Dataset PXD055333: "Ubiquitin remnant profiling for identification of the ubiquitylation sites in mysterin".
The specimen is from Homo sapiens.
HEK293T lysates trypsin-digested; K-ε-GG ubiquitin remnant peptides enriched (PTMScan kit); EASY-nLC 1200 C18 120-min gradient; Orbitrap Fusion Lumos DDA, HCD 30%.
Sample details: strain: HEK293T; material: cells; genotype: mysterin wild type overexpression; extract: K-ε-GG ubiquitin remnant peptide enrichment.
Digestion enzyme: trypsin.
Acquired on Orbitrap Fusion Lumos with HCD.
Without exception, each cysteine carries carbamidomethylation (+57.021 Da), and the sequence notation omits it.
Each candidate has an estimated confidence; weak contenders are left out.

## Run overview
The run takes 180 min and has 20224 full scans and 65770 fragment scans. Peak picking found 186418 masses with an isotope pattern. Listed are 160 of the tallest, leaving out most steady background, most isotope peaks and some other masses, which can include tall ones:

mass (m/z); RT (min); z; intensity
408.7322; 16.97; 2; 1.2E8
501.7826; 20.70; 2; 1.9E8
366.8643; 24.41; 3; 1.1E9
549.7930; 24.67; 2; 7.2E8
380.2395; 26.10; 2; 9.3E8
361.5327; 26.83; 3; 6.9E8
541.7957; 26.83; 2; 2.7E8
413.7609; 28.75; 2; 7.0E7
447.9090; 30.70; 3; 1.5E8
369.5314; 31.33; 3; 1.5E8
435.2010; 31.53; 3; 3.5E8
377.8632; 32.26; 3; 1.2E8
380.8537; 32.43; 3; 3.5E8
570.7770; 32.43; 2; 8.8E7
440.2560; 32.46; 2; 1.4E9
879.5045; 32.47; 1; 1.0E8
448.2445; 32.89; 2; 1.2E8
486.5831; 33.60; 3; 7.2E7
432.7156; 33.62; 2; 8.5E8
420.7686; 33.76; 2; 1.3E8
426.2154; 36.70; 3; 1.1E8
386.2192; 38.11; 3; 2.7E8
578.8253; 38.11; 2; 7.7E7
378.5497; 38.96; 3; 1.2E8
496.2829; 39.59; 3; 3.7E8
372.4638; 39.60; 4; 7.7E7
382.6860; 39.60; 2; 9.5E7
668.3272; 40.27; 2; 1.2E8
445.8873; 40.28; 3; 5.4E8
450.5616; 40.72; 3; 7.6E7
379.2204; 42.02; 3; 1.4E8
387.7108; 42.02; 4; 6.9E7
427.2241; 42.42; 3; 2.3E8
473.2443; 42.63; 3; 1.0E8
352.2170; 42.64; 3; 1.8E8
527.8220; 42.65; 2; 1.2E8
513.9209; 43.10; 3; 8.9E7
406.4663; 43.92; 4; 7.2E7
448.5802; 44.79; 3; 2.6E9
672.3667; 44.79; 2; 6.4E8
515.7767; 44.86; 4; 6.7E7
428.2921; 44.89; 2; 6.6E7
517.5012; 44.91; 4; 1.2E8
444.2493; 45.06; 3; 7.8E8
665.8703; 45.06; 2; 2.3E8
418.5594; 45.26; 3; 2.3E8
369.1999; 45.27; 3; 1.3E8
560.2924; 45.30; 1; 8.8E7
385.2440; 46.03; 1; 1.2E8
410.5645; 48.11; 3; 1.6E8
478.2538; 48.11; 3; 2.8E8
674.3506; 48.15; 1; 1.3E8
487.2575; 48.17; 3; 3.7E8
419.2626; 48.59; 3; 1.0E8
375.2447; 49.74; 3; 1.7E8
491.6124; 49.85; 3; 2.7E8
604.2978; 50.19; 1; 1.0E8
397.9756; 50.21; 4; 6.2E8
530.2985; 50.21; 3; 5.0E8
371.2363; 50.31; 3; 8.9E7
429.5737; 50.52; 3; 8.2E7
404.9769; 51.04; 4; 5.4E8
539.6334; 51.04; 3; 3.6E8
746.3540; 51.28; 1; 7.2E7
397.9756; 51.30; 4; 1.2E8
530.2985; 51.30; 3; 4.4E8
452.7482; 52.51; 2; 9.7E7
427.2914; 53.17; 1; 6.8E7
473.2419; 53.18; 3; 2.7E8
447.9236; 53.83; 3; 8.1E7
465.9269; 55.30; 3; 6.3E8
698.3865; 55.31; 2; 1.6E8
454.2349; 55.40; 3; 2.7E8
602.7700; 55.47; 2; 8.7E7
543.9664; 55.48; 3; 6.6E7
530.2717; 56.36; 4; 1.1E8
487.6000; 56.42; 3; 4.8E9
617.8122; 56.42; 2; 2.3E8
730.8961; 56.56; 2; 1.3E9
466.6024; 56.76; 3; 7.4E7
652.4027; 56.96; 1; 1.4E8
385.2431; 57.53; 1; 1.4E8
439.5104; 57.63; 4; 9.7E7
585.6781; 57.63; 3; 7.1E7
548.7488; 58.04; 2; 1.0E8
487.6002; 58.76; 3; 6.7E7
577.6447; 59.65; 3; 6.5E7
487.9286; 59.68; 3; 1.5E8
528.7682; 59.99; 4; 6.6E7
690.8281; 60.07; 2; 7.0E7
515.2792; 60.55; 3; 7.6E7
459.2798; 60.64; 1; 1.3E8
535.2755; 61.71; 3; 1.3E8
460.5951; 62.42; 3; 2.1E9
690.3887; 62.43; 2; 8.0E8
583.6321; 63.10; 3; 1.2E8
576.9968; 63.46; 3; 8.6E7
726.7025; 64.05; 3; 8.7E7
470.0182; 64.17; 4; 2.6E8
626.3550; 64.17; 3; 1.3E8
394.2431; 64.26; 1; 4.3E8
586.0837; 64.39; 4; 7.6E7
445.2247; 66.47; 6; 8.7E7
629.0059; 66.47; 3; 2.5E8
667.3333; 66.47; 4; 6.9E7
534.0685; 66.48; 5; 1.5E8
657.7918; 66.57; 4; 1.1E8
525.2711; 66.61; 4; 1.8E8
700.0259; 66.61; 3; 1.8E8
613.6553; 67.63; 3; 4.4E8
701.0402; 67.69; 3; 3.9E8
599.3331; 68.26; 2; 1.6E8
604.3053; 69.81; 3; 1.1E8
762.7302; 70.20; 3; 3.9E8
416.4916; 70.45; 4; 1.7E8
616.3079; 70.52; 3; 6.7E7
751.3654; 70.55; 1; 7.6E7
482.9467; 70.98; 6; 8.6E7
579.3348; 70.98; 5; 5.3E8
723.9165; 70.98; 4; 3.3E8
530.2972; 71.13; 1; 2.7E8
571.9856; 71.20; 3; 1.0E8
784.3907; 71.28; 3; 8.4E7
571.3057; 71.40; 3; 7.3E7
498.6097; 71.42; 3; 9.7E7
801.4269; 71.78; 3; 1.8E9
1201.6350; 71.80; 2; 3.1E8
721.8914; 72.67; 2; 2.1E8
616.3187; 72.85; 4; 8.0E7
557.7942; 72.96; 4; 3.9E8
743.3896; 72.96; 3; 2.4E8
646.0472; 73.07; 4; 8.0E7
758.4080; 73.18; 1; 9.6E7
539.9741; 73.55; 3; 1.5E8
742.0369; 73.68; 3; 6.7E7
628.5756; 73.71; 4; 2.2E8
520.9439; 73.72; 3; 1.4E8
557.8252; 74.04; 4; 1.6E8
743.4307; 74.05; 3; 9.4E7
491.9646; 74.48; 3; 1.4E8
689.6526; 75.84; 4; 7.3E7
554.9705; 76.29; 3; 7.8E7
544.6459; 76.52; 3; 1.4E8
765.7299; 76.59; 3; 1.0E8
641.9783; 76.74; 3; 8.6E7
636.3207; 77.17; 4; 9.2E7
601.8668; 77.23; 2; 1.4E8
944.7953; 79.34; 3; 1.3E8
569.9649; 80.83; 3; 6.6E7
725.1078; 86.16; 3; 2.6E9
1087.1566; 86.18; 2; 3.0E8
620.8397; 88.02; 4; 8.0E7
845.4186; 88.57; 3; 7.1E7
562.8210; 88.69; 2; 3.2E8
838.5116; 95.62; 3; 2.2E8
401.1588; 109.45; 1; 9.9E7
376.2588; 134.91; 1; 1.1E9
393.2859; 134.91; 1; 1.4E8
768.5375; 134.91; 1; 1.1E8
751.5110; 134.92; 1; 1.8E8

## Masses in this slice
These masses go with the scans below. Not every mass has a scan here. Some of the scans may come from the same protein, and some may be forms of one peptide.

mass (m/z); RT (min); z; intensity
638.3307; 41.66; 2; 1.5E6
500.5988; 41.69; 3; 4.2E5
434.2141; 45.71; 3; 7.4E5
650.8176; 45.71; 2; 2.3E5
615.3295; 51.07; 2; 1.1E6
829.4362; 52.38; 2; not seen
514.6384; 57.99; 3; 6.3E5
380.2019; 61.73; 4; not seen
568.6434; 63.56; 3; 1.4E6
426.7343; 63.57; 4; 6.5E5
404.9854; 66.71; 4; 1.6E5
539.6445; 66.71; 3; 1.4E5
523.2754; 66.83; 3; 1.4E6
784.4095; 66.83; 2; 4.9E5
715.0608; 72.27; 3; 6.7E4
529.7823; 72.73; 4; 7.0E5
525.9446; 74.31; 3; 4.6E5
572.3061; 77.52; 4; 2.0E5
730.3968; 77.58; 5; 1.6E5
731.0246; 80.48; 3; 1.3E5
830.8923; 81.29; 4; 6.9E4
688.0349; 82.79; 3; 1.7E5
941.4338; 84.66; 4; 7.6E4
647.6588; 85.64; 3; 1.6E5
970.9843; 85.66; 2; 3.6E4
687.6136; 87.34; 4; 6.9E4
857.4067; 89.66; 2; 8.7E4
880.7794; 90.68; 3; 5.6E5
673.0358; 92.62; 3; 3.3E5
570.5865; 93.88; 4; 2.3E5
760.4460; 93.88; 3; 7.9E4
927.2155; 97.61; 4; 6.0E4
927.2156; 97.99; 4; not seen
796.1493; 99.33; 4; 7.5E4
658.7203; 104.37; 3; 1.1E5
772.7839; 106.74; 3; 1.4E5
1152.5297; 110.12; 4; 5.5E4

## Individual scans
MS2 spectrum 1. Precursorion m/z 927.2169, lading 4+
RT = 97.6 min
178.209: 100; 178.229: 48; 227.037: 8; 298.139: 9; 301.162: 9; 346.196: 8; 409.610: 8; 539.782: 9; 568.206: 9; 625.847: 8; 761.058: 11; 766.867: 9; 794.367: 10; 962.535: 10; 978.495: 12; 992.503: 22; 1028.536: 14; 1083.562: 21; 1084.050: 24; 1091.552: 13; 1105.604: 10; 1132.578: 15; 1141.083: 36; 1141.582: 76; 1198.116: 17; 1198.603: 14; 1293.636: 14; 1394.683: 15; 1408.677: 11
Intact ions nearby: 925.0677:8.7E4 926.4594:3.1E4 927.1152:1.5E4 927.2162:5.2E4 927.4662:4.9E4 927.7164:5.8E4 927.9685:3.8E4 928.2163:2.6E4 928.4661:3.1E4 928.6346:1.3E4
What each peak is: {"298.139": "internal-PEA", "761.058": "y20^3+", "794.367": "y6", "962.535": "b7", "978.495": "y8", "992.503": "y17^2+", "1083.562": "y19-H2O^2+", "1084.050": "y19-NH3^2+", "1091.552": "y9", "1132.578": "y20-NH3^2+", "1141.083": "y20^2+", "1141.582": "y20^2+ iso1", "1198.116": "y21^2+", "1198.603": "b20-NH3^2+", "1293.636": "y11", "1394.683": "y12", "1408.677": "b11-NH3"}
Interpretation: HPK[+114.0429]CLIVDFSNPEAPLEIHTAMLALDQFQEK
Reliability: 90%
Other candidates: none

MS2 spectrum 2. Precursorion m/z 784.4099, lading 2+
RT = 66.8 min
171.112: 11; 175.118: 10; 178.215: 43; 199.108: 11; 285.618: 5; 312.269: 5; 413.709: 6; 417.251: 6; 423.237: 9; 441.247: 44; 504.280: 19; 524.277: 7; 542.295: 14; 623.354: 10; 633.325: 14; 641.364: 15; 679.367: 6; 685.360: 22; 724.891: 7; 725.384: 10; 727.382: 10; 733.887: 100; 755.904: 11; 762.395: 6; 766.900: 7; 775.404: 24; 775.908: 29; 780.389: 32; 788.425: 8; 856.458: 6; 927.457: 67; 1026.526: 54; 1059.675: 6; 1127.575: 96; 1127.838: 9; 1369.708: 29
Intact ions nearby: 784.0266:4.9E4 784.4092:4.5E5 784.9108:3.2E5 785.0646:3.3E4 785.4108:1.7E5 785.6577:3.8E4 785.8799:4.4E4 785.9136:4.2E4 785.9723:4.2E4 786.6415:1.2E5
What each peak is: {"171.112": "a2", "175.118": "y1", "199.108": "b2", "417.251": "y3", "423.237": "b3-H2O", "441.247": "b3", "504.280": "y4", "542.295": "b4", "623.354": "b5-H2O", "633.325": "y5", "641.364": "b5", "685.360": "y10^2+", "733.887": "y11^2+", "775.404": "p-H2O^2+", "775.908": "p-H2O^2+ iso1", "780.389": "y6", "788.425": "b6", "927.457": "y7", "1026.526": "y8", "1127.575": "y9", "1369.708": "y10"}
Interpretation: TPK[+114.0429]TVFFESLER
Reliability: 99%
Other candidates: none

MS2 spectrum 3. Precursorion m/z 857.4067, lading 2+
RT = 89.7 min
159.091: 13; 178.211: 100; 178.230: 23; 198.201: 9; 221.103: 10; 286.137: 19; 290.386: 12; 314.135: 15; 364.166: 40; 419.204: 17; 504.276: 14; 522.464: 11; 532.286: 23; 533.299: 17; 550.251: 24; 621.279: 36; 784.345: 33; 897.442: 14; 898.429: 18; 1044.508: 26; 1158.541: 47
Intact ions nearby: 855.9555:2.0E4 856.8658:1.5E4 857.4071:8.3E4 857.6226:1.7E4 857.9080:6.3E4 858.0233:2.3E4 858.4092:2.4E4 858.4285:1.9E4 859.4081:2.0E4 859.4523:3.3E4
What each peak is: {"159.091": "Imm-W", "286.137": "a3", "314.135": "b3", "364.166": "y3", "550.251": "y4", "621.279": "y5", "784.345": "y6", "897.442": "y7", "1044.508": "y8", "1158.541": "y9"}
Interpretation: [+42.0106]-GDVK[+114.0429]NFLYAWCGK
Reliability: 99%
Other candidates: none

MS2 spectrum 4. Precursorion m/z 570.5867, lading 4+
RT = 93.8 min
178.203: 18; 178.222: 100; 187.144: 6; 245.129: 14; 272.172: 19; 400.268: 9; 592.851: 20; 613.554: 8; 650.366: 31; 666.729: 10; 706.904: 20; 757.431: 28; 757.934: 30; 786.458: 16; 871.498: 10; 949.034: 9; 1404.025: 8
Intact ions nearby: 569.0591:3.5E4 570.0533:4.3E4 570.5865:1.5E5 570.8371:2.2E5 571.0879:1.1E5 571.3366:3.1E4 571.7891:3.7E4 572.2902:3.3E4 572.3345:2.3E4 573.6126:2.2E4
What each peak is: {"272.172": "y2", "400.268": "y3", "592.851": "y9^2+", "650.366": "y10^2+", "706.904": "y11^2+", "757.431": "y12^2+", "757.934": "y12^2+ iso1", "786.458": "y6", "949.034": "y16^2+"}
Interpretation: LGLVGVNLTLDGVK[+114.0429]SWLKPR
Reliability: 90%
Other candidates: none

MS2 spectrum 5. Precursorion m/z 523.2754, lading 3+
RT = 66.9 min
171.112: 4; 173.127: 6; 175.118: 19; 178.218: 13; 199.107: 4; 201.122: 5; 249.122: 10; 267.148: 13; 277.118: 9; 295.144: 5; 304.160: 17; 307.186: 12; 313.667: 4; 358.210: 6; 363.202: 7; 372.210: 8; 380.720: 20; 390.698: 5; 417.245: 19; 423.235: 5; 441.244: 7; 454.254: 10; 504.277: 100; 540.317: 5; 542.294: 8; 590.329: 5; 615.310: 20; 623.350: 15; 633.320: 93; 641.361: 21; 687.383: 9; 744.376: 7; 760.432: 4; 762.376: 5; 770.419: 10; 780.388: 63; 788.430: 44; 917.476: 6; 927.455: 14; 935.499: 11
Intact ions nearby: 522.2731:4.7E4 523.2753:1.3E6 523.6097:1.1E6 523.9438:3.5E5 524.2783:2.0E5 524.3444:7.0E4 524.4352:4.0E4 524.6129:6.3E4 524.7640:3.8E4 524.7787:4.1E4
The same neutral mass as scan 2, at another charge and at about the same time. The peaks in common include scan 2's b5, b6, y1, y3, y4, y5, y6 and y7.
What each peak is: {"171.112": "a2", "173.127": "internal-TV-CO", "175.118": "y1", "199.107": "b2", "201.122": "internal-TV", "249.122": "internal-FE-CO", "267.148": "internal-FF-CO", "277.118": "internal-FE", "295.144": "internal-FF", "304.160": "y2", "390.698": "y6^2+", "417.245": "y3", "423.235": "b3-H2O", "441.244": "b3", "504.277": "y4", "540.317": "internal-PK[+114.0429]TV", "542.294": "b4", "590.329": "internal-K[+114.0429]TVF", "615.310": "y5-H2O", "623.350": "b5-H2O", "633.320": "y5", "641.361": "b5", "687.383": "internal-PK[+114.0429]TVF", "760.432": "a6", "762.376": "y6-H2O", "770.419": "b6-H2O", "780.388": "y6", "788.430": "b6", "927.455": "y7", "935.499": "b7"}
Interpretation: TPK[+114.0429]TVFFESLER
Reliability: 99%
Other candidates: none

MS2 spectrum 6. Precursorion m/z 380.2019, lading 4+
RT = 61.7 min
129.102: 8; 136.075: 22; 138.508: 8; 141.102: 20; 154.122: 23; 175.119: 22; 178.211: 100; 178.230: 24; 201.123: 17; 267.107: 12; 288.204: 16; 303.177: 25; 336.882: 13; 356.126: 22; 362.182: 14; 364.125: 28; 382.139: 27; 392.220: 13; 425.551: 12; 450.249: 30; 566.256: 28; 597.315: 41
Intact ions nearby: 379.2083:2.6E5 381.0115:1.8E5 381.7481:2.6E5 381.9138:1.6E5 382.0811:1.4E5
What each peak is: {"175.119": "y1", "267.107": "b2", "303.177": "y2", "364.125": "b3-H2O", "382.139": "b3", "450.249": "y3", "566.256": "b5", "597.315": "y4"}
Interpretation: EHDIAIK[+114.0429]FFQR
Reliability: 99%
Other candidates: none

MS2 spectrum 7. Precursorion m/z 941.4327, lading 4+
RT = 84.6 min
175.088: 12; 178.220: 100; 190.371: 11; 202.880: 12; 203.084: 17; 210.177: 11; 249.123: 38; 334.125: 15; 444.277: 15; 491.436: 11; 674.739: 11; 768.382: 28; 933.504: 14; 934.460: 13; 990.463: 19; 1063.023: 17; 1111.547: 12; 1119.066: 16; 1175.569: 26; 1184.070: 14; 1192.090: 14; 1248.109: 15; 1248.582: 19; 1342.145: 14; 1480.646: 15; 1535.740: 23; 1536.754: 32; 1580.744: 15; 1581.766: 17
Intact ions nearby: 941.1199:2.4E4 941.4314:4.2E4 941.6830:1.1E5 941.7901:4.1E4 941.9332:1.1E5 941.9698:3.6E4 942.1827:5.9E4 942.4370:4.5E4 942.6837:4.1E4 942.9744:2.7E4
What each peak is: {"175.088": "a2", "203.084": "b2", "334.125": "b3", "444.277": "y4", "1119.066": "y19^2+", "1175.569": "y11", "1248.109": "y21^2+", "1580.744": "y13"}
Interpretation: AMMVGNSNYNWEELEETAIYK[+114.0429]GDYSATHPTVK
Reliability: 60%
Other candidates: anything else 40%

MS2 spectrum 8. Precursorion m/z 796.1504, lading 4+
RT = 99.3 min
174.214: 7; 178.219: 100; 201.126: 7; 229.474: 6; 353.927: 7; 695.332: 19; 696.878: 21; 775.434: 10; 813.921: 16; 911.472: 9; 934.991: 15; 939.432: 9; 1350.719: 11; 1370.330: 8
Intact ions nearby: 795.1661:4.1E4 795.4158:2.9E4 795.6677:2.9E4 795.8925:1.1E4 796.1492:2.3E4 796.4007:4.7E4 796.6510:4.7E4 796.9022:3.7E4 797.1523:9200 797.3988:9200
What each peak is: {"695.332": "b6", "696.878": "y12^2+", "813.921": "y14^2+", "911.472": "y7", "934.991": "y15^2+", "939.432": "b8"}
Interpretation: PPEEEIPFCTLK[+114.0429]SFPAAIEHTIQWAR
Reliability: 60%
Other candidates: anything else 40%

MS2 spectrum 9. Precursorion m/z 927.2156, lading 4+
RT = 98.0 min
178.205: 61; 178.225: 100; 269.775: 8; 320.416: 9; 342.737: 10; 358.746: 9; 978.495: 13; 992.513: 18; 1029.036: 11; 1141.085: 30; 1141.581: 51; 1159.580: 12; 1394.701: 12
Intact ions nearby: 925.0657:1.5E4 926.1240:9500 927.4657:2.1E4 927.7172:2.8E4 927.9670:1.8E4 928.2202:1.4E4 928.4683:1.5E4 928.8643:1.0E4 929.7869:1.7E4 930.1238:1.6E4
Same precursor as scan 1 and at about the same time. Shared peaks include that scan's y8, y12, y17^2+ and y20^2+.
What each peak is: {"978.495": "y8", "992.513": "y17^2+", "1141.085": "y20^2+", "1141.581": "y20^2+ iso1", "1394.701": "y12"}
Interpretation: HPK[+114.0429]CLIVDFSNPEAPLEIHTAMLALDQFQEK
Reliability: 60%
Other candidates: anything else 40%

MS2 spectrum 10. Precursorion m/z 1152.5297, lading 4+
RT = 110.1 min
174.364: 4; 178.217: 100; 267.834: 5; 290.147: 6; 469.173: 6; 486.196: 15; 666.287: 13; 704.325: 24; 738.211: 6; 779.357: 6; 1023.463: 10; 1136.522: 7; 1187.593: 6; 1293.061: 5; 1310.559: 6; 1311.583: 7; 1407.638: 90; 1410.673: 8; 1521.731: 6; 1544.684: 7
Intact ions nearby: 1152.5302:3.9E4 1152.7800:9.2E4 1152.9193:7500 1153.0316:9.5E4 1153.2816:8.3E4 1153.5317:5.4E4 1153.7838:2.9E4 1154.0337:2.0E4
What each peak is: {"290.147": "y2", "469.173": "b5-NH3", "486.196": "b5", "666.287": "y5", "704.325": "y12^2+", "1136.522": "y9", "1407.638": "y12"}
Interpretation: NENGAPEDEENFEEAIK[+114.0429]NVNTALNTTQIPSSIEDIFNDDR
Reliability: 60%
Other candidates: anything else 40%

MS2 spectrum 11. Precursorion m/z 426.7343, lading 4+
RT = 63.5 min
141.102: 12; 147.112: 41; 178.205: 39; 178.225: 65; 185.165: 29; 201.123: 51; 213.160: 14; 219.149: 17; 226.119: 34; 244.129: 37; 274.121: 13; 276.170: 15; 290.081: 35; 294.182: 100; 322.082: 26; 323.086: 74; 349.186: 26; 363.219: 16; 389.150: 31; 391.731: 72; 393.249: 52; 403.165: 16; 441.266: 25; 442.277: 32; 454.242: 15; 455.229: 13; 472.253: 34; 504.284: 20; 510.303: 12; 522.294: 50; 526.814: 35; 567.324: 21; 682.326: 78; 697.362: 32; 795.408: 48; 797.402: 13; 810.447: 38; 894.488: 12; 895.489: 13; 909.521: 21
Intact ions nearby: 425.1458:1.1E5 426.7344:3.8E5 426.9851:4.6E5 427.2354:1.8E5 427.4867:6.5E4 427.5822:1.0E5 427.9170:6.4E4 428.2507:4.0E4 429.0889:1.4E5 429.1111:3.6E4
What each peak is: {"147.112": "y1", "185.165": "internal-LV-CO", "213.160": "internal-LV", "226.119": "b2-H2O", "244.129": "b2", "274.121": "internal-LC", "276.170": "y2-H2O", "290.081": "internal-CE", "294.182": "y2", "349.186": "b5^2+", "389.150": "internal-CEV", "393.249": "y3", "403.165": "internal-LCE", "454.242": "internal-PNK[+114.0429]", "455.229": "b4", "504.284": "y8^2+", "522.294": "y4", "567.324": "internal-PNK[+114.0429]L", "682.326": "y5", "697.362": "b5", "795.408": "y6", "810.447": "b6", "894.488": "y7", "895.489": "y7 iso1", "909.521": "b7"}
Interpretation: KDPNK[+114.0429]LVLCEVFK
Reliability: 98%
Other candidates: none

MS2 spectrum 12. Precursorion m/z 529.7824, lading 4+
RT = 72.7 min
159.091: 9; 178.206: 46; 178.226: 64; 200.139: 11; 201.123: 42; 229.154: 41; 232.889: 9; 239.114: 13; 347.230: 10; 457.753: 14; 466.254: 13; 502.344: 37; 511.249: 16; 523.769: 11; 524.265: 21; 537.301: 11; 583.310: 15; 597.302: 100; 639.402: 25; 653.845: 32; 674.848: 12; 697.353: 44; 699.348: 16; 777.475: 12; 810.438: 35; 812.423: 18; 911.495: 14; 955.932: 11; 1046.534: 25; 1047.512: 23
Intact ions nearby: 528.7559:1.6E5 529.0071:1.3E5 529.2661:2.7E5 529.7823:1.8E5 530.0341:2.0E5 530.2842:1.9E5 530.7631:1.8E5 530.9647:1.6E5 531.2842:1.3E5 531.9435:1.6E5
What each peak is: {"201.123": "a2", "466.254": "y6^2+", "523.769": "y7^2+", "583.310": "b5", "597.302": "y8^2+", "639.402": "y4", "653.845": "y9^2+", "697.353": "b6", "810.438": "b7", "1046.534": "y7"}
Interpretation: DLKPENLLFDEYHK[+114.0429]LK
Reliability: 95%
Other candidates: none

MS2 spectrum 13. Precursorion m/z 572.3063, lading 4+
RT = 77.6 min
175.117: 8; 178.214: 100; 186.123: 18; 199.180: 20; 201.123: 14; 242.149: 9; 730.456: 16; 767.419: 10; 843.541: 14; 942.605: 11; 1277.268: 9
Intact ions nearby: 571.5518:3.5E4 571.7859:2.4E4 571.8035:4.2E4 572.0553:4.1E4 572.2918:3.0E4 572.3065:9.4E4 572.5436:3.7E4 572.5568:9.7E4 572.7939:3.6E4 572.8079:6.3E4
What each peak is: {"175.117": "y1", "242.149": "b2", "730.456": "y5", "843.541": "y6", "942.605": "y7"}
Interpretation: IQSGHSLEGCFQVIK[+114.0429]LLSR
Reliability: 90%
Other candidates: none

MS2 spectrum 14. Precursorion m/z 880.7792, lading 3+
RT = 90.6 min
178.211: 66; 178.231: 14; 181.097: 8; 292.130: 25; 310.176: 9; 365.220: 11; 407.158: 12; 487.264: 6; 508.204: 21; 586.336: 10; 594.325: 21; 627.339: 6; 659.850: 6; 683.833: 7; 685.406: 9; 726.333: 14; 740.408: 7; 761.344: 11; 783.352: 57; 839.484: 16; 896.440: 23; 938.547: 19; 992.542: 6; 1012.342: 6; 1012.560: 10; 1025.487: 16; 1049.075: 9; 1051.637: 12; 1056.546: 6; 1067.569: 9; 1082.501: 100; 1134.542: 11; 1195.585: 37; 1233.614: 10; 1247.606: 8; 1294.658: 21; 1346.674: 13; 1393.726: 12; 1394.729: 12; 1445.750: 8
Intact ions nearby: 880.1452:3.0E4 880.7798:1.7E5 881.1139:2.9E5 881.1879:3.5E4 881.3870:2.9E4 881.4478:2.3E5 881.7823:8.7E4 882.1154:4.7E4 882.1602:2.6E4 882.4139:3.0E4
What each peak is: {"292.130": "b2", "310.176": "y2", "407.158": "b3", "508.204": "b4", "586.336": "internal-VK[+114.0429]MI", "726.333": "y6", "761.344": "b7", "783.352": "y7", "896.440": "y8", "1025.487": "y9", "1082.501": "y10", "1195.585": "y11", "1247.606": "b10", "1294.658": "y12", "1346.674": "b11", "1393.726": "y13", "1394.729": "y13 iso1", "1445.750": "b12"}
Interpretation: YQDTPGVK[+114.0429]MIVVLGEIGGTEEYK
Reliability: 99%
Other candidates: none

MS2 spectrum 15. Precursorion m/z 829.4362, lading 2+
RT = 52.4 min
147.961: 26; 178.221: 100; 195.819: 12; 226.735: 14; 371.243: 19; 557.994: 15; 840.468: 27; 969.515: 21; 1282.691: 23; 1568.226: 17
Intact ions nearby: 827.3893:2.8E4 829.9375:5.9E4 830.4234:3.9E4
What each peak is: {"371.243": "y3", "840.468": "y8", "969.515": "y9", "1282.691": "y11"}
Interpretation: EFVAK[+114.0429]EGQGNLPVR
Reliability: 90%
Other candidates: none

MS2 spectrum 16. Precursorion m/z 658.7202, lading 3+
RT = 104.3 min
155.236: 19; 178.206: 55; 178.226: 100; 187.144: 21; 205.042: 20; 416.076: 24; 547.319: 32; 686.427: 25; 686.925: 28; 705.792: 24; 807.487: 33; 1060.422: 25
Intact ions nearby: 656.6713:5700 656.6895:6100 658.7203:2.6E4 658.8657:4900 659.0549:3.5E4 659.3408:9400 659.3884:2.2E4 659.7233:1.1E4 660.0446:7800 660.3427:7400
What each peak is: {"547.319": "y4", "686.427": "y11^2+", "686.925": "y11^2+ iso1", "807.487": "y6"}
Interpretation: GMTLVTPLQLLLFASK[+114.0429]K
Reliability: 50%
Other candidates: GMTLVTPLQLLLFASKK[+114.0429] 10%; anything else 40%
The peaks do not settle the modification site.

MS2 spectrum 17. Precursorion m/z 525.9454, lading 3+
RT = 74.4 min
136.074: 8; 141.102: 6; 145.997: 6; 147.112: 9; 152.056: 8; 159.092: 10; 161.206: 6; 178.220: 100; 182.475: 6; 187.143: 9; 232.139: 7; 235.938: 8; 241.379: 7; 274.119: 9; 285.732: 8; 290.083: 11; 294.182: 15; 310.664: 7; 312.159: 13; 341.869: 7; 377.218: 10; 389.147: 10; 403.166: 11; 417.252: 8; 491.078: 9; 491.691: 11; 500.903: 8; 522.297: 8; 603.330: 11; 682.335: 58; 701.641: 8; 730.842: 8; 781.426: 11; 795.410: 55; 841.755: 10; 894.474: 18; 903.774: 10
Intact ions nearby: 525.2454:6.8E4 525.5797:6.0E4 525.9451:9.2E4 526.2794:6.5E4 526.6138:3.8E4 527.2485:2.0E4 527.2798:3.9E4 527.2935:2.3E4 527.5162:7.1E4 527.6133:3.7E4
Against scan 11, the neutral mass is about 128.09 Da lighter. The peaks in common include scan 11's y1, y2, y4, y5, y6 and y7. Moved by the same mass: that scan's b7 to 781.426 (b6 here).
What each peak is: {"147.112": "y1", "294.182": "y2", "403.166": "internal-LCE", "522.297": "y4", "682.335": "y5", "781.426": "b6", "795.410": "y6", "894.474": "y7"}
Interpretation: DPNK[+114.0429]LVLCEVFK
Reliability: 99%
Other candidates: none

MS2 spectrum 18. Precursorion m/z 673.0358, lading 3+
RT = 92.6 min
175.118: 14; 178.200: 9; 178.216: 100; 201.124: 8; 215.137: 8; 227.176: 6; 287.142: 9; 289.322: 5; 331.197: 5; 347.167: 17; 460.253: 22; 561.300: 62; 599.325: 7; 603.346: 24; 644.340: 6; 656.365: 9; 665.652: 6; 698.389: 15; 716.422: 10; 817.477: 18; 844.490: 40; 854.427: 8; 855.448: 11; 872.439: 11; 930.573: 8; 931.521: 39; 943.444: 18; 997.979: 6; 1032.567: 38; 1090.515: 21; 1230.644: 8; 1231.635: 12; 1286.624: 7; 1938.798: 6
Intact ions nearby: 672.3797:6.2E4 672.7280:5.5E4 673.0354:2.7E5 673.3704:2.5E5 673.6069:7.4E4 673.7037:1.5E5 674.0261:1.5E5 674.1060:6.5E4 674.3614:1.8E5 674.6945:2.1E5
What each peak is: {"175.118": "y1", "201.124": "internal-SL", "215.137": "internal-LT", "227.176": "internal-LL", "347.167": "y3", "460.253": "y4", "561.300": "y5", "599.325": "b5", "656.365": "y6-H2O", "698.389": "b6", "844.490": "y8", "854.427": "b8-H2O", "872.439": "b8", "931.521": "y9", "1032.567": "y10", "1230.644": "b12"}
Interpretation: AGK[+114.0429]DLVSSLTSGLLTIGDR
Reliability: 99%
Other candidates: none
Apparently also in the isolation window: APFAAHGYGAFLTLSILDR, 3+, precursor 674.03. Ions: y5 603.346, y7 817.477, b10 943.444, b11 1090.515

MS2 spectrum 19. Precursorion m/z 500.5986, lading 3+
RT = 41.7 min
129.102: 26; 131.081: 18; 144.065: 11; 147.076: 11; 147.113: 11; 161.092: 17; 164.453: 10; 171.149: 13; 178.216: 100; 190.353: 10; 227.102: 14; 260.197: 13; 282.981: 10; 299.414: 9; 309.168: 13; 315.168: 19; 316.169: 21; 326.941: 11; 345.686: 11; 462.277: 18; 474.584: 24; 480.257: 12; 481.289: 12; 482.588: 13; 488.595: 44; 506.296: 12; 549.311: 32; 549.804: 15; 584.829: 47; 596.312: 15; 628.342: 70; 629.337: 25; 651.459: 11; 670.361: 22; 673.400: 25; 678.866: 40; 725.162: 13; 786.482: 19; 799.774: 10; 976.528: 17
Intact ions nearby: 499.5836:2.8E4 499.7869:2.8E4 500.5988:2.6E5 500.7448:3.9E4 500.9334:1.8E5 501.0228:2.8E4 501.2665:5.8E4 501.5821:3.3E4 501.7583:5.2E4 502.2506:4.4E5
What each peak is: {"129.102": "y1-H2O", "144.065": "b1", "147.113": "y1", "227.102": "b2-H2O", "260.197": "y2", "462.277": "y7^2+", "549.311": "y9^2+", "584.829": "y10^2+", "628.342": "y11^2+", "670.361": "y12-NH3^2+", "673.400": "y5", "678.866": "y12^2+", "786.482": "y6"}
Interpretation: [+42.0106]-TTSASSHLNK[+114.0429]GIK
Reliability: 95%
Other candidates: none

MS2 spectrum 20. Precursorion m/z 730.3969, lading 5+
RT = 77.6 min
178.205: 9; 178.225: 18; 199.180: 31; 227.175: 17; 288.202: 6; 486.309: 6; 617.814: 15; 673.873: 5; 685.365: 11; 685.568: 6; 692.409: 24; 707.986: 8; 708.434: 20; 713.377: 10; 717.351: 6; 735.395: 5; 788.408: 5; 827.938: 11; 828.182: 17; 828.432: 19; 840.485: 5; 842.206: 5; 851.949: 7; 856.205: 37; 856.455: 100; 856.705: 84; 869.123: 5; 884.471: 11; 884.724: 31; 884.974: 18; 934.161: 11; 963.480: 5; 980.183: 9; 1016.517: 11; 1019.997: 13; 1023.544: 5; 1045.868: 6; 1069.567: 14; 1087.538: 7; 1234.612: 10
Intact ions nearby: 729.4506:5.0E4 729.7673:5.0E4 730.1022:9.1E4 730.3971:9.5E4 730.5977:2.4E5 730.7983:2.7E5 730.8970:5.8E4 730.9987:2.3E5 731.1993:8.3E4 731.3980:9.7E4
What each peak is: {"199.180": "a2", "227.175": "b2", "288.202": "y2", "692.409": "y11^2+", "713.377": "y18^3+", "934.161": "y24^3+", "1069.567": "y18^2+"}
Interpretation: IIIK[+114.0429]EHPVIESHPDNALEDLRLDKPFPELR
Reliability: 60%
Other candidates: anything else 40%

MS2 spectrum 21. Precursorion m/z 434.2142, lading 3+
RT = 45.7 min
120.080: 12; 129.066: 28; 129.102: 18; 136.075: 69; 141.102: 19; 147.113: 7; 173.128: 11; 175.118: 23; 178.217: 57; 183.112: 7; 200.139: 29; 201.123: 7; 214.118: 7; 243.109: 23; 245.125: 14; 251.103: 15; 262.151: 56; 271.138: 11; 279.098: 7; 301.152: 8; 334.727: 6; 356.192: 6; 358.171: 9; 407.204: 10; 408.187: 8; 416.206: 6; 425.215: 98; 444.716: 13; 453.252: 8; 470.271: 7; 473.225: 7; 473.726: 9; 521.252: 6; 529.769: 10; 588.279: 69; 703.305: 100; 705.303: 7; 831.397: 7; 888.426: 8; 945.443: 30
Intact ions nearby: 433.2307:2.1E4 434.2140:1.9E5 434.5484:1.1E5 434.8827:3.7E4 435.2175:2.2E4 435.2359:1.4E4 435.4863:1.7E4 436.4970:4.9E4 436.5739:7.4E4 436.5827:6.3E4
What each peak is: {"129.066": "b2", "136.075": "Imm-Y", "175.118": "y1", "243.109": "b3", "245.125": "y2-NH3", "251.103": "internal-YS", "262.151": "y2", "279.098": "internal-DY", "356.192": "b4", "358.171": "internal-K[+114.0429]D", "407.204": "y3-H2O", "408.187": "y3-NH3", "425.215": "y3", "470.271": "internal-NLK[+114.0429]", "473.225": "y6^2+", "521.252": "y7-NH3^2+", "529.769": "y7^2+", "588.279": "y4", "703.305": "y5", "945.443": "y6"}
Interpretation: GANLK[+114.0429]DYYSR
Reliability: 99%
Other candidates: none

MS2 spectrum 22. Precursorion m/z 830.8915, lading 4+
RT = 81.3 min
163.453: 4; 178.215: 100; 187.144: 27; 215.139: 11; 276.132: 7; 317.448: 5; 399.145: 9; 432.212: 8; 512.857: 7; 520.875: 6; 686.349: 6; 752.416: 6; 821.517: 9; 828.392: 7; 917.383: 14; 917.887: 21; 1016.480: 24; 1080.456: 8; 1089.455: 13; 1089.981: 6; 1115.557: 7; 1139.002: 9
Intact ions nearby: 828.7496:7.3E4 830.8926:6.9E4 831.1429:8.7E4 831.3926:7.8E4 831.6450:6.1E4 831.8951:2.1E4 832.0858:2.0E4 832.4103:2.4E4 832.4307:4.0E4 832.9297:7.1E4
What each peak is: {"187.144": "a2", "215.139": "b2", "917.383": "y16^2+", "917.887": "y16^2+ iso1", "1016.480": "y10", "1080.456": "y20-H2O^2+", "1089.455": "y20^2+", "1115.557": "y11", "1139.002": "y21^2+"}
Interpretation: TIFQGIAAK[+114.0429]VGTGEPCCDWVGDEGAGHFVK
Reliability: 60%
Other candidates: anything else 40%

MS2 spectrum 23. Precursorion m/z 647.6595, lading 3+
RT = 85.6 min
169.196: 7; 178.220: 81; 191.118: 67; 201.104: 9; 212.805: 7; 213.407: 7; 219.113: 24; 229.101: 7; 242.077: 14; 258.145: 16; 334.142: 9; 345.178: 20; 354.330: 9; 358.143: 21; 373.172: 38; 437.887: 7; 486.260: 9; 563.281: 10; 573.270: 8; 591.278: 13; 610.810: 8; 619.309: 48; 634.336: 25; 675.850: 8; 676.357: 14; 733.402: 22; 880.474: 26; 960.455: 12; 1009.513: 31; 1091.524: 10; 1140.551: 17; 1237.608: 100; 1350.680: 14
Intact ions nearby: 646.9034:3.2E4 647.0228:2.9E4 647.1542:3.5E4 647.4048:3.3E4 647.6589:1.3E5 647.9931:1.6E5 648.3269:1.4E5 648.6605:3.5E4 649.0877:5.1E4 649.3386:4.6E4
What each peak is: {"191.118": "a2", "201.104": "b2-H2O", "219.113": "b2", "229.101": "internal-PM", "258.145": "internal-SGI", "334.142": "b3", "358.143": "internal-PME", "373.172": "internal-DSGI", "563.281": "a6", "573.270": "b6-H2O", "591.278": "b6", "619.309": "y9^2+", "634.336": "y4", "675.850": "y10^2+", "733.402": "y5", "880.474": "y6", "1009.513": "y7", "1140.551": "y8", "1237.608": "y9", "1350.680": "y10"}
Interpretation: AFDSGIIPMEFVNK[+114.0429]MK
Reliability: 95%
Other candidates: none

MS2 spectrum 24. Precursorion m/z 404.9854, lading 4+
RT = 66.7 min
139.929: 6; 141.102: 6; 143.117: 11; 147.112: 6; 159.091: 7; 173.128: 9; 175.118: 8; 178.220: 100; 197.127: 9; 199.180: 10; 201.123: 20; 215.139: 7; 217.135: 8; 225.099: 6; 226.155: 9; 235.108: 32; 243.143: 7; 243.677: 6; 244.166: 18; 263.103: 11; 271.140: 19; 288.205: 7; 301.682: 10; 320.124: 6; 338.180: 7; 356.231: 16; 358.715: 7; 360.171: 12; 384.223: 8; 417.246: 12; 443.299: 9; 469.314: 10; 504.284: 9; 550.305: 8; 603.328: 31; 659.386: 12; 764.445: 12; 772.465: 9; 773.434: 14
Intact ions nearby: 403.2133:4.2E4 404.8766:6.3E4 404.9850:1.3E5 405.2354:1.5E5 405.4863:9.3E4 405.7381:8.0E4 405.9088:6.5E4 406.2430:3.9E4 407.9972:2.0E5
What each peak is: {"147.112": "y1", "226.155": "b3-H2O^2+", "244.166": "y2", "320.124": "internal-DFG", "356.231": "b2", "358.715": "y6^2+", "360.171": "internal-CAK", "443.299": "y4", "469.314": "b3", "603.328": "y5", "773.434": "y7"}
Interpretation: LK[+114.0429]LIDFGLCAKPK
Reliability: 99%
Other candidates: none

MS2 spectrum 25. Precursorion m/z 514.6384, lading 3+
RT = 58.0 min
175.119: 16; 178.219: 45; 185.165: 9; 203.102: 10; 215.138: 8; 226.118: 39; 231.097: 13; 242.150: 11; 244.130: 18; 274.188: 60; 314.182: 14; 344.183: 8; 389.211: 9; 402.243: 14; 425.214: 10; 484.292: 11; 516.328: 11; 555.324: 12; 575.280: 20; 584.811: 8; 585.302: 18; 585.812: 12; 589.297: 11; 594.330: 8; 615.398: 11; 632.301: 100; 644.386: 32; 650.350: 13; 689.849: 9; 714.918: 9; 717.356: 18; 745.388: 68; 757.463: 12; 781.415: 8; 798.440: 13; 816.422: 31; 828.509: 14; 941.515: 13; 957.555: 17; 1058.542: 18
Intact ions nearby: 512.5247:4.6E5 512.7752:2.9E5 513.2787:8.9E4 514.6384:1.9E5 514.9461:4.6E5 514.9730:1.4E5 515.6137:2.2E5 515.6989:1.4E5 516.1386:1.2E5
What each peak is: {"175.119": "y1", "314.182": "y4-NH3^2+", "402.243": "y3", "644.386": "y4", "714.918": "y11^2+", "757.463": "y5", "828.509": "y6", "957.555": "y7"}
Interpretation: IKTEIEALK[+114.0429]NLR
Reliability: 99%
Other candidates: none

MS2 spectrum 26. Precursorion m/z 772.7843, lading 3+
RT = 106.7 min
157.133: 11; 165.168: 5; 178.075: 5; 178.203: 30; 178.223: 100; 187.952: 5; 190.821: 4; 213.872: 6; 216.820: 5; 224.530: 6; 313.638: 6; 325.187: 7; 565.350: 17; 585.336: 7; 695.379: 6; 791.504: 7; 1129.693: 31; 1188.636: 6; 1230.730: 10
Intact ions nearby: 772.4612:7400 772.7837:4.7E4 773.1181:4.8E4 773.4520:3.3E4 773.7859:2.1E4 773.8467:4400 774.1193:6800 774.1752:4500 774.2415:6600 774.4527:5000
What each peak is: {"157.133": "a2", "325.187": "b4-H2O", "565.350": "y10^2+", "585.336": "b5", "791.504": "y7", "1129.693": "y10", "1230.730": "y11"}
Interpretation: AISAK[+114.0429]GMTLVTPLQLLLFASK
Reliability: 60%
Other candidates: anything else 40%

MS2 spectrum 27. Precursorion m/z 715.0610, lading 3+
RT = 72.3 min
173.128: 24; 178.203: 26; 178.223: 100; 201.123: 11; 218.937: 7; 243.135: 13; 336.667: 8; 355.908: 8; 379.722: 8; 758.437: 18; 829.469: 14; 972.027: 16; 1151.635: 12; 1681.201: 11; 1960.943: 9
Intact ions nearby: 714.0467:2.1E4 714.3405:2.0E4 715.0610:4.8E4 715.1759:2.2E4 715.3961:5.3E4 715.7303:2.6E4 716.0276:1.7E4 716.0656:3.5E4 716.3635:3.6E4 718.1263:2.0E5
What each peak is: {"173.128": "a2", "201.123": "b2", "379.722": "y5^2+", "758.437": "y5", "829.469": "y6", "972.027": "y17^2+"}
Interpretation: SLSALSAYHTGLIAPMK[+114.0429]IR
Reliability: 60%
Other candidates: anything else 40%

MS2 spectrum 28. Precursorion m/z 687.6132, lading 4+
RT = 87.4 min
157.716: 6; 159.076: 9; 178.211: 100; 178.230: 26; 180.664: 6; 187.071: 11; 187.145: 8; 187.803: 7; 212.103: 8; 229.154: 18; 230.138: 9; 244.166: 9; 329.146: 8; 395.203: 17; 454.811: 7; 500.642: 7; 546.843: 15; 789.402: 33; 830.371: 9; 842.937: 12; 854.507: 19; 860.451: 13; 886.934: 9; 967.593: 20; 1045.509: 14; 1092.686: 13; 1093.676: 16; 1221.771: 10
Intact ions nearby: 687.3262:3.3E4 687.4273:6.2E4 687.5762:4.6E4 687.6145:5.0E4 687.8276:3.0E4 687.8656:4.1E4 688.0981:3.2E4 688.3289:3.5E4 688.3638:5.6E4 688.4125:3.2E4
What each peak is: {"159.076": "a2", "187.071": "b2", "329.146": "b4", "395.203": "y7^2+", "789.402": "y7", "860.451": "y8", "1045.509": "y10"}
Interpretation: DAAAVGNHVAK[+114.0429]LLQSIGQAPESISEK
Reliability: 60%
Other candidates: anything else 40%

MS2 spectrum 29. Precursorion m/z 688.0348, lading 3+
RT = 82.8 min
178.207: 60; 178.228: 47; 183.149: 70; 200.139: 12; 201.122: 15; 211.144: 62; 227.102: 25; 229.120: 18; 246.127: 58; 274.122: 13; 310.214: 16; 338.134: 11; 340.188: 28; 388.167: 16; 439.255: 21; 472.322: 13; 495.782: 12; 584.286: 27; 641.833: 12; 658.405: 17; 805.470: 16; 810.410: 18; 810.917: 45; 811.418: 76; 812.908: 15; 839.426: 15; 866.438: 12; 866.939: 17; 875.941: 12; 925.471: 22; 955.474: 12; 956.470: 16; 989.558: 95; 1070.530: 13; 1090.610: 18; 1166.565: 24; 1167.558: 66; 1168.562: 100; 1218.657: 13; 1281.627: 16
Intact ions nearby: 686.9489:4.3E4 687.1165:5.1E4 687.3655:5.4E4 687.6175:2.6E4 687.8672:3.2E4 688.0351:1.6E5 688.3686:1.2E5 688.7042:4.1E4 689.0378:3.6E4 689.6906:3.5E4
What each peak is: {"246.127": "a2", "274.122": "b2", "388.167": "b3", "472.322": "y4", "584.286": "b5-H2O", "658.405": "y5", "805.470": "y6", "955.474": "b7-NH3", "989.558": "y8", "1090.610": "y9", "1218.657": "y10"}
Interpretation: CINITK[+114.0429]QTPSFWILAR
Reliability: 99%
Other candidates: none

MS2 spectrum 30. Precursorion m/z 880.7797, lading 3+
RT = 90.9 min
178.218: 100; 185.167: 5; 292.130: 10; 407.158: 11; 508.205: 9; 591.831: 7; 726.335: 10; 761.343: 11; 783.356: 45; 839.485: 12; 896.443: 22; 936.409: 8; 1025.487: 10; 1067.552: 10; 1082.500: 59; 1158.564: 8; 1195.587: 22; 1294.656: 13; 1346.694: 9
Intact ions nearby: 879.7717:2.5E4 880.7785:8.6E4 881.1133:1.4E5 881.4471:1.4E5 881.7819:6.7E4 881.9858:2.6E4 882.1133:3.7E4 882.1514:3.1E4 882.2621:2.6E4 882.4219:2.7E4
The same precursor as scan 14 and at about the same time. Shared peaks include scan 14's b11, y6, y7, y8, y9, y10, y11 and y12.
What each peak is: {"292.130": "b2", "407.158": "b3", "508.205": "b4", "726.335": "y6", "761.343": "b7", "783.356": "y7", "896.443": "y8", "1025.487": "y9", "1082.500": "y10", "1195.587": "y11", "1294.656": "y12", "1346.694": "b11"}
Interpretation: YQDTPGVK[+114.0429]MIVVLGEIGGTEEYK
Reliability: 99%
Other candidates: none

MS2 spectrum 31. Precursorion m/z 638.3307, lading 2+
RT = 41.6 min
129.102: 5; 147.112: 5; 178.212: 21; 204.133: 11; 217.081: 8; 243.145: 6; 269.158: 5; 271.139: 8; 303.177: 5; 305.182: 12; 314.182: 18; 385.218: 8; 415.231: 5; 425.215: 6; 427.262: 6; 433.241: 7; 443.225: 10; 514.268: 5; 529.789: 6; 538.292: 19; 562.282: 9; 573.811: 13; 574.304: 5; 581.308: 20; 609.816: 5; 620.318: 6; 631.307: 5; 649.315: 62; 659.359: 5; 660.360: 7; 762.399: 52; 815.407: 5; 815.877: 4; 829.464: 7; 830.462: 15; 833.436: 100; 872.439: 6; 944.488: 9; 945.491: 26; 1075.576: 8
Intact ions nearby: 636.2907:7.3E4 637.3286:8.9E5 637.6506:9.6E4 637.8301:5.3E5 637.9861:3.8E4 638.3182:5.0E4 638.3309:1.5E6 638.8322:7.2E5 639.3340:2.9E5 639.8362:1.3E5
What each peak is: {"129.102": "y1-H2O", "147.112": "y1", "204.133": "y2", "217.081": "internal-SE", "305.182": "y3", "314.182": "internal-AK[+114.0429]", "385.218": "internal-AK[+114.0429]A", "415.231": "a3", "425.215": "b3-H2O", "433.241": "y4", "443.225": "b3", "514.268": "b4", "538.292": "y9^2+", "562.282": "y5", "573.811": "y10^2+", "631.307": "y6-H2O", "649.315": "y6", "762.399": "y7", "833.436": "y8", "1075.576": "y9"}
Interpretation: [+42.0106]-SAK[+114.0429]AISEQTGK
Reliability: 99%
Other candidates: none

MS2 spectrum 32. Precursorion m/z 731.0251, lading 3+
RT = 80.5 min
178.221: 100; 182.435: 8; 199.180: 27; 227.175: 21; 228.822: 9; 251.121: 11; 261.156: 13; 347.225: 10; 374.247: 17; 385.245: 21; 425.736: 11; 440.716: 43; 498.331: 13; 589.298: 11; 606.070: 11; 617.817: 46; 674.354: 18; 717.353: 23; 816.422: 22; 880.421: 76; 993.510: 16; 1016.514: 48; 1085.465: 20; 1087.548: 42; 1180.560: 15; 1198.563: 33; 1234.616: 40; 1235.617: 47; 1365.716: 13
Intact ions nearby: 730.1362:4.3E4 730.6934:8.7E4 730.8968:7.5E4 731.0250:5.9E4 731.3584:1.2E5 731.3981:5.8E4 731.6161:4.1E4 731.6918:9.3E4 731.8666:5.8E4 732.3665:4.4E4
What each peak is: {"251.121": "a2", "261.156": "y2", "440.716": "y7^2+", "816.422": "y7-CH4SO", "880.421": "y7", "993.510": "y8", "1085.465": "b9", "1180.560": "b10-H2O", "1198.563": "b10"}
Interpretation: MFSK[+114.0429]AFDSGIIPM[+15.9949]EFVNK
Reliability: 60%
Other candidates: anything else 40%

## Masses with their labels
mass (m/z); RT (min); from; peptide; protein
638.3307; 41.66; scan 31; [+42.0106]-SAK[+114.0429]AISEQTGK; ACLY
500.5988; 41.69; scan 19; [+42.0106]-TTSASSHLNK[+114.0429]GIK; GLUL
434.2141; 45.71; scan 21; GANLK[+114.0429]DYYSR; DHX9
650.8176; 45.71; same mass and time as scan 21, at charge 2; GANLK[+114.0429]DYYSR; DHX9
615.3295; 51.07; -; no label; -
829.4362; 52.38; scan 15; EFVAK[+114.0429]EGQGNLPVR; NAE1
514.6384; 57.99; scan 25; IKTEIEALK[+114.0429]NLR; MELK
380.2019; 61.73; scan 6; EHDIAIK[+114.0429]FFQR; CDC27
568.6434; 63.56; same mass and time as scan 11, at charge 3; KDPNK[+114.0429]LVLCEVFK; GLUL
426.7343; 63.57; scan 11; KDPNK[+114.0429]LVLCEVFK; GLUL
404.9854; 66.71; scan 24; LK[+114.0429]LIDFGLCAKPK; MELK
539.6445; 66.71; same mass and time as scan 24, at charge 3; LK[+114.0429]LIDFGLCAKPK; MELK
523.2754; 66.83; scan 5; TPK[+114.0429]TVFFESLER; UBA6
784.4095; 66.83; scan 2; TPK[+114.0429]TVFFESLER; UBA6
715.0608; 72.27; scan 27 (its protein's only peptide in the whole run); SLSALSAYHTGLIAPMK[+114.0429]IR (uncertain); WDR59, if the peptide is right (rests on one peptide)
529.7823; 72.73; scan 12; DLKPENLLFDEYHK[+114.0429]LK; MELK
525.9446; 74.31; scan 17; DPNK[+114.0429]LVLCEVFK; GLUL
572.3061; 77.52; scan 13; IQSGHSLEGCFQVIK[+114.0429]LLSR; UBA6
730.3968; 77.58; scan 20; IIIK[+114.0429]EHPVIESHPDNALEDLRLDKPFPELR (uncertain); NAE1, if the peptide is right
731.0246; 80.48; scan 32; MFSK[+114.0429]AFDSGIIPM[+15.9949]EFVNK (uncertain); ACLY, if the peptide is right
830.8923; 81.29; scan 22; TIFQGIAAK[+114.0429]VGTGEPCCDWVGDEGAGHFVK (uncertain); PGD, if the peptide is right
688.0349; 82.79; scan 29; CINITK[+114.0429]QTPSFWILAR; NAE1
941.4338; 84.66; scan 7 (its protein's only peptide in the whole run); AMMVGNSNYNWEELEETAIYK[+114.0429]GDYSATHPTVK (uncertain); HERC3, if the peptide is right (rests on one peptide)
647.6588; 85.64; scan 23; AFDSGIIPMEFVNK[+114.0429]MK; ACLY
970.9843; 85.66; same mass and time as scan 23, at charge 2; AFDSGIIPMEFVNK[+114.0429]MK; ACLY
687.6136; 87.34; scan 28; DAAAVGNHVAK[+114.0429]LLQSIGQAPESISEK (uncertain); NAE1, if the peptide is right
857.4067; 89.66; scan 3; [+42.0106]-GDVK[+114.0429]NFLYAWCGK; DHX9
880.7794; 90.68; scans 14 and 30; YQDTPGVK[+114.0429]MIVVLGEIGGTEEYK; ACLY
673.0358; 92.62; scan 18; AGK[+114.0429]DLVSSLTSGLLTIGDR; ACLY
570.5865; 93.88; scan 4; LGLVGVNLTLDGVK[+114.0429]SWLKPR; ACLY
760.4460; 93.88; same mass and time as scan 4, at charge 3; LGLVGVNLTLDGVK[+114.0429]SWLKPR; ACLY
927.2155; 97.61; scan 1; HPK[+114.0429]CLIVDFSNPEAPLEIHTAMLALDQFQEK; UBA6
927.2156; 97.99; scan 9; HPK[+114.0429]CLIVDFSNPEAPLEIHTAMLALDQFQEK (uncertain); UBA6, if the peptide is right
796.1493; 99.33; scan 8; PPEEEIPFCTLK[+114.0429]SFPAAIEHTIQWAR (uncertain); UBA6, if the peptide is right
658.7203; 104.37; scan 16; GMTLVTPLQLLLFASK[+114.0429]K (uncertain); DHX9, if the peptide is right
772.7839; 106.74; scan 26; AISAK[+114.0429]GMTLVTPLQLLLFASK (uncertain); DHX9, if the peptide is right
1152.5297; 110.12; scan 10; NENGAPEDEENFEEAIK[+114.0429]NVNTALNTTQIPSSIEDIFNDDR (uncertain); NAE1, if the peptide is right

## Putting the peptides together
- Scans 1, 2, 5 and 13: 3 peptides of Ubiquitin-like modifier-activating enzyme 6 (UBA6, A0AVT1). These scans cover residues 293-304, 308-338 and 673-691 of its 1052 residues. Scans 8 and 9 may belong here too.
- Scans 3 and 21: 2 peptides of ATP-dependent RNA helicase A (DHX9, Q08211). These scans cover residues 2-14 and 142-151 of its 1270 residues. Scans 16 and 26 may belong here too.
- Scans 4, 14, 18, 23, 30 and 31: 5 peptides of ATP-citrate synthase (ACLY, P53396). These scans cover residues 2-12, 69-88, 704-726, 916-934 and 949-964 of its 1101 residues. Scan 32 may belong here too.
- Scans 11, 17 and 19: 3 peptides of Glutamine synthetase (GLUL, P15104). These scans cover residues 2-14 and 91-103 of its 373 residues.
- Scans 12, 24 and 25: 3 peptides of Maternal embryonic leucine zipper kinase (MELK, Q14680). These scans cover residues 54-65 and 132-158 of its 651 residues.
- Scans 15 and 29: 2 peptides of NEDD8-activating enzyme E1 regulatory subunit (NAE1, Q13564). These scans cover residues 294-309 and 313-326 of its 534 residues. Scans 10, 20 and 28 may belong here too.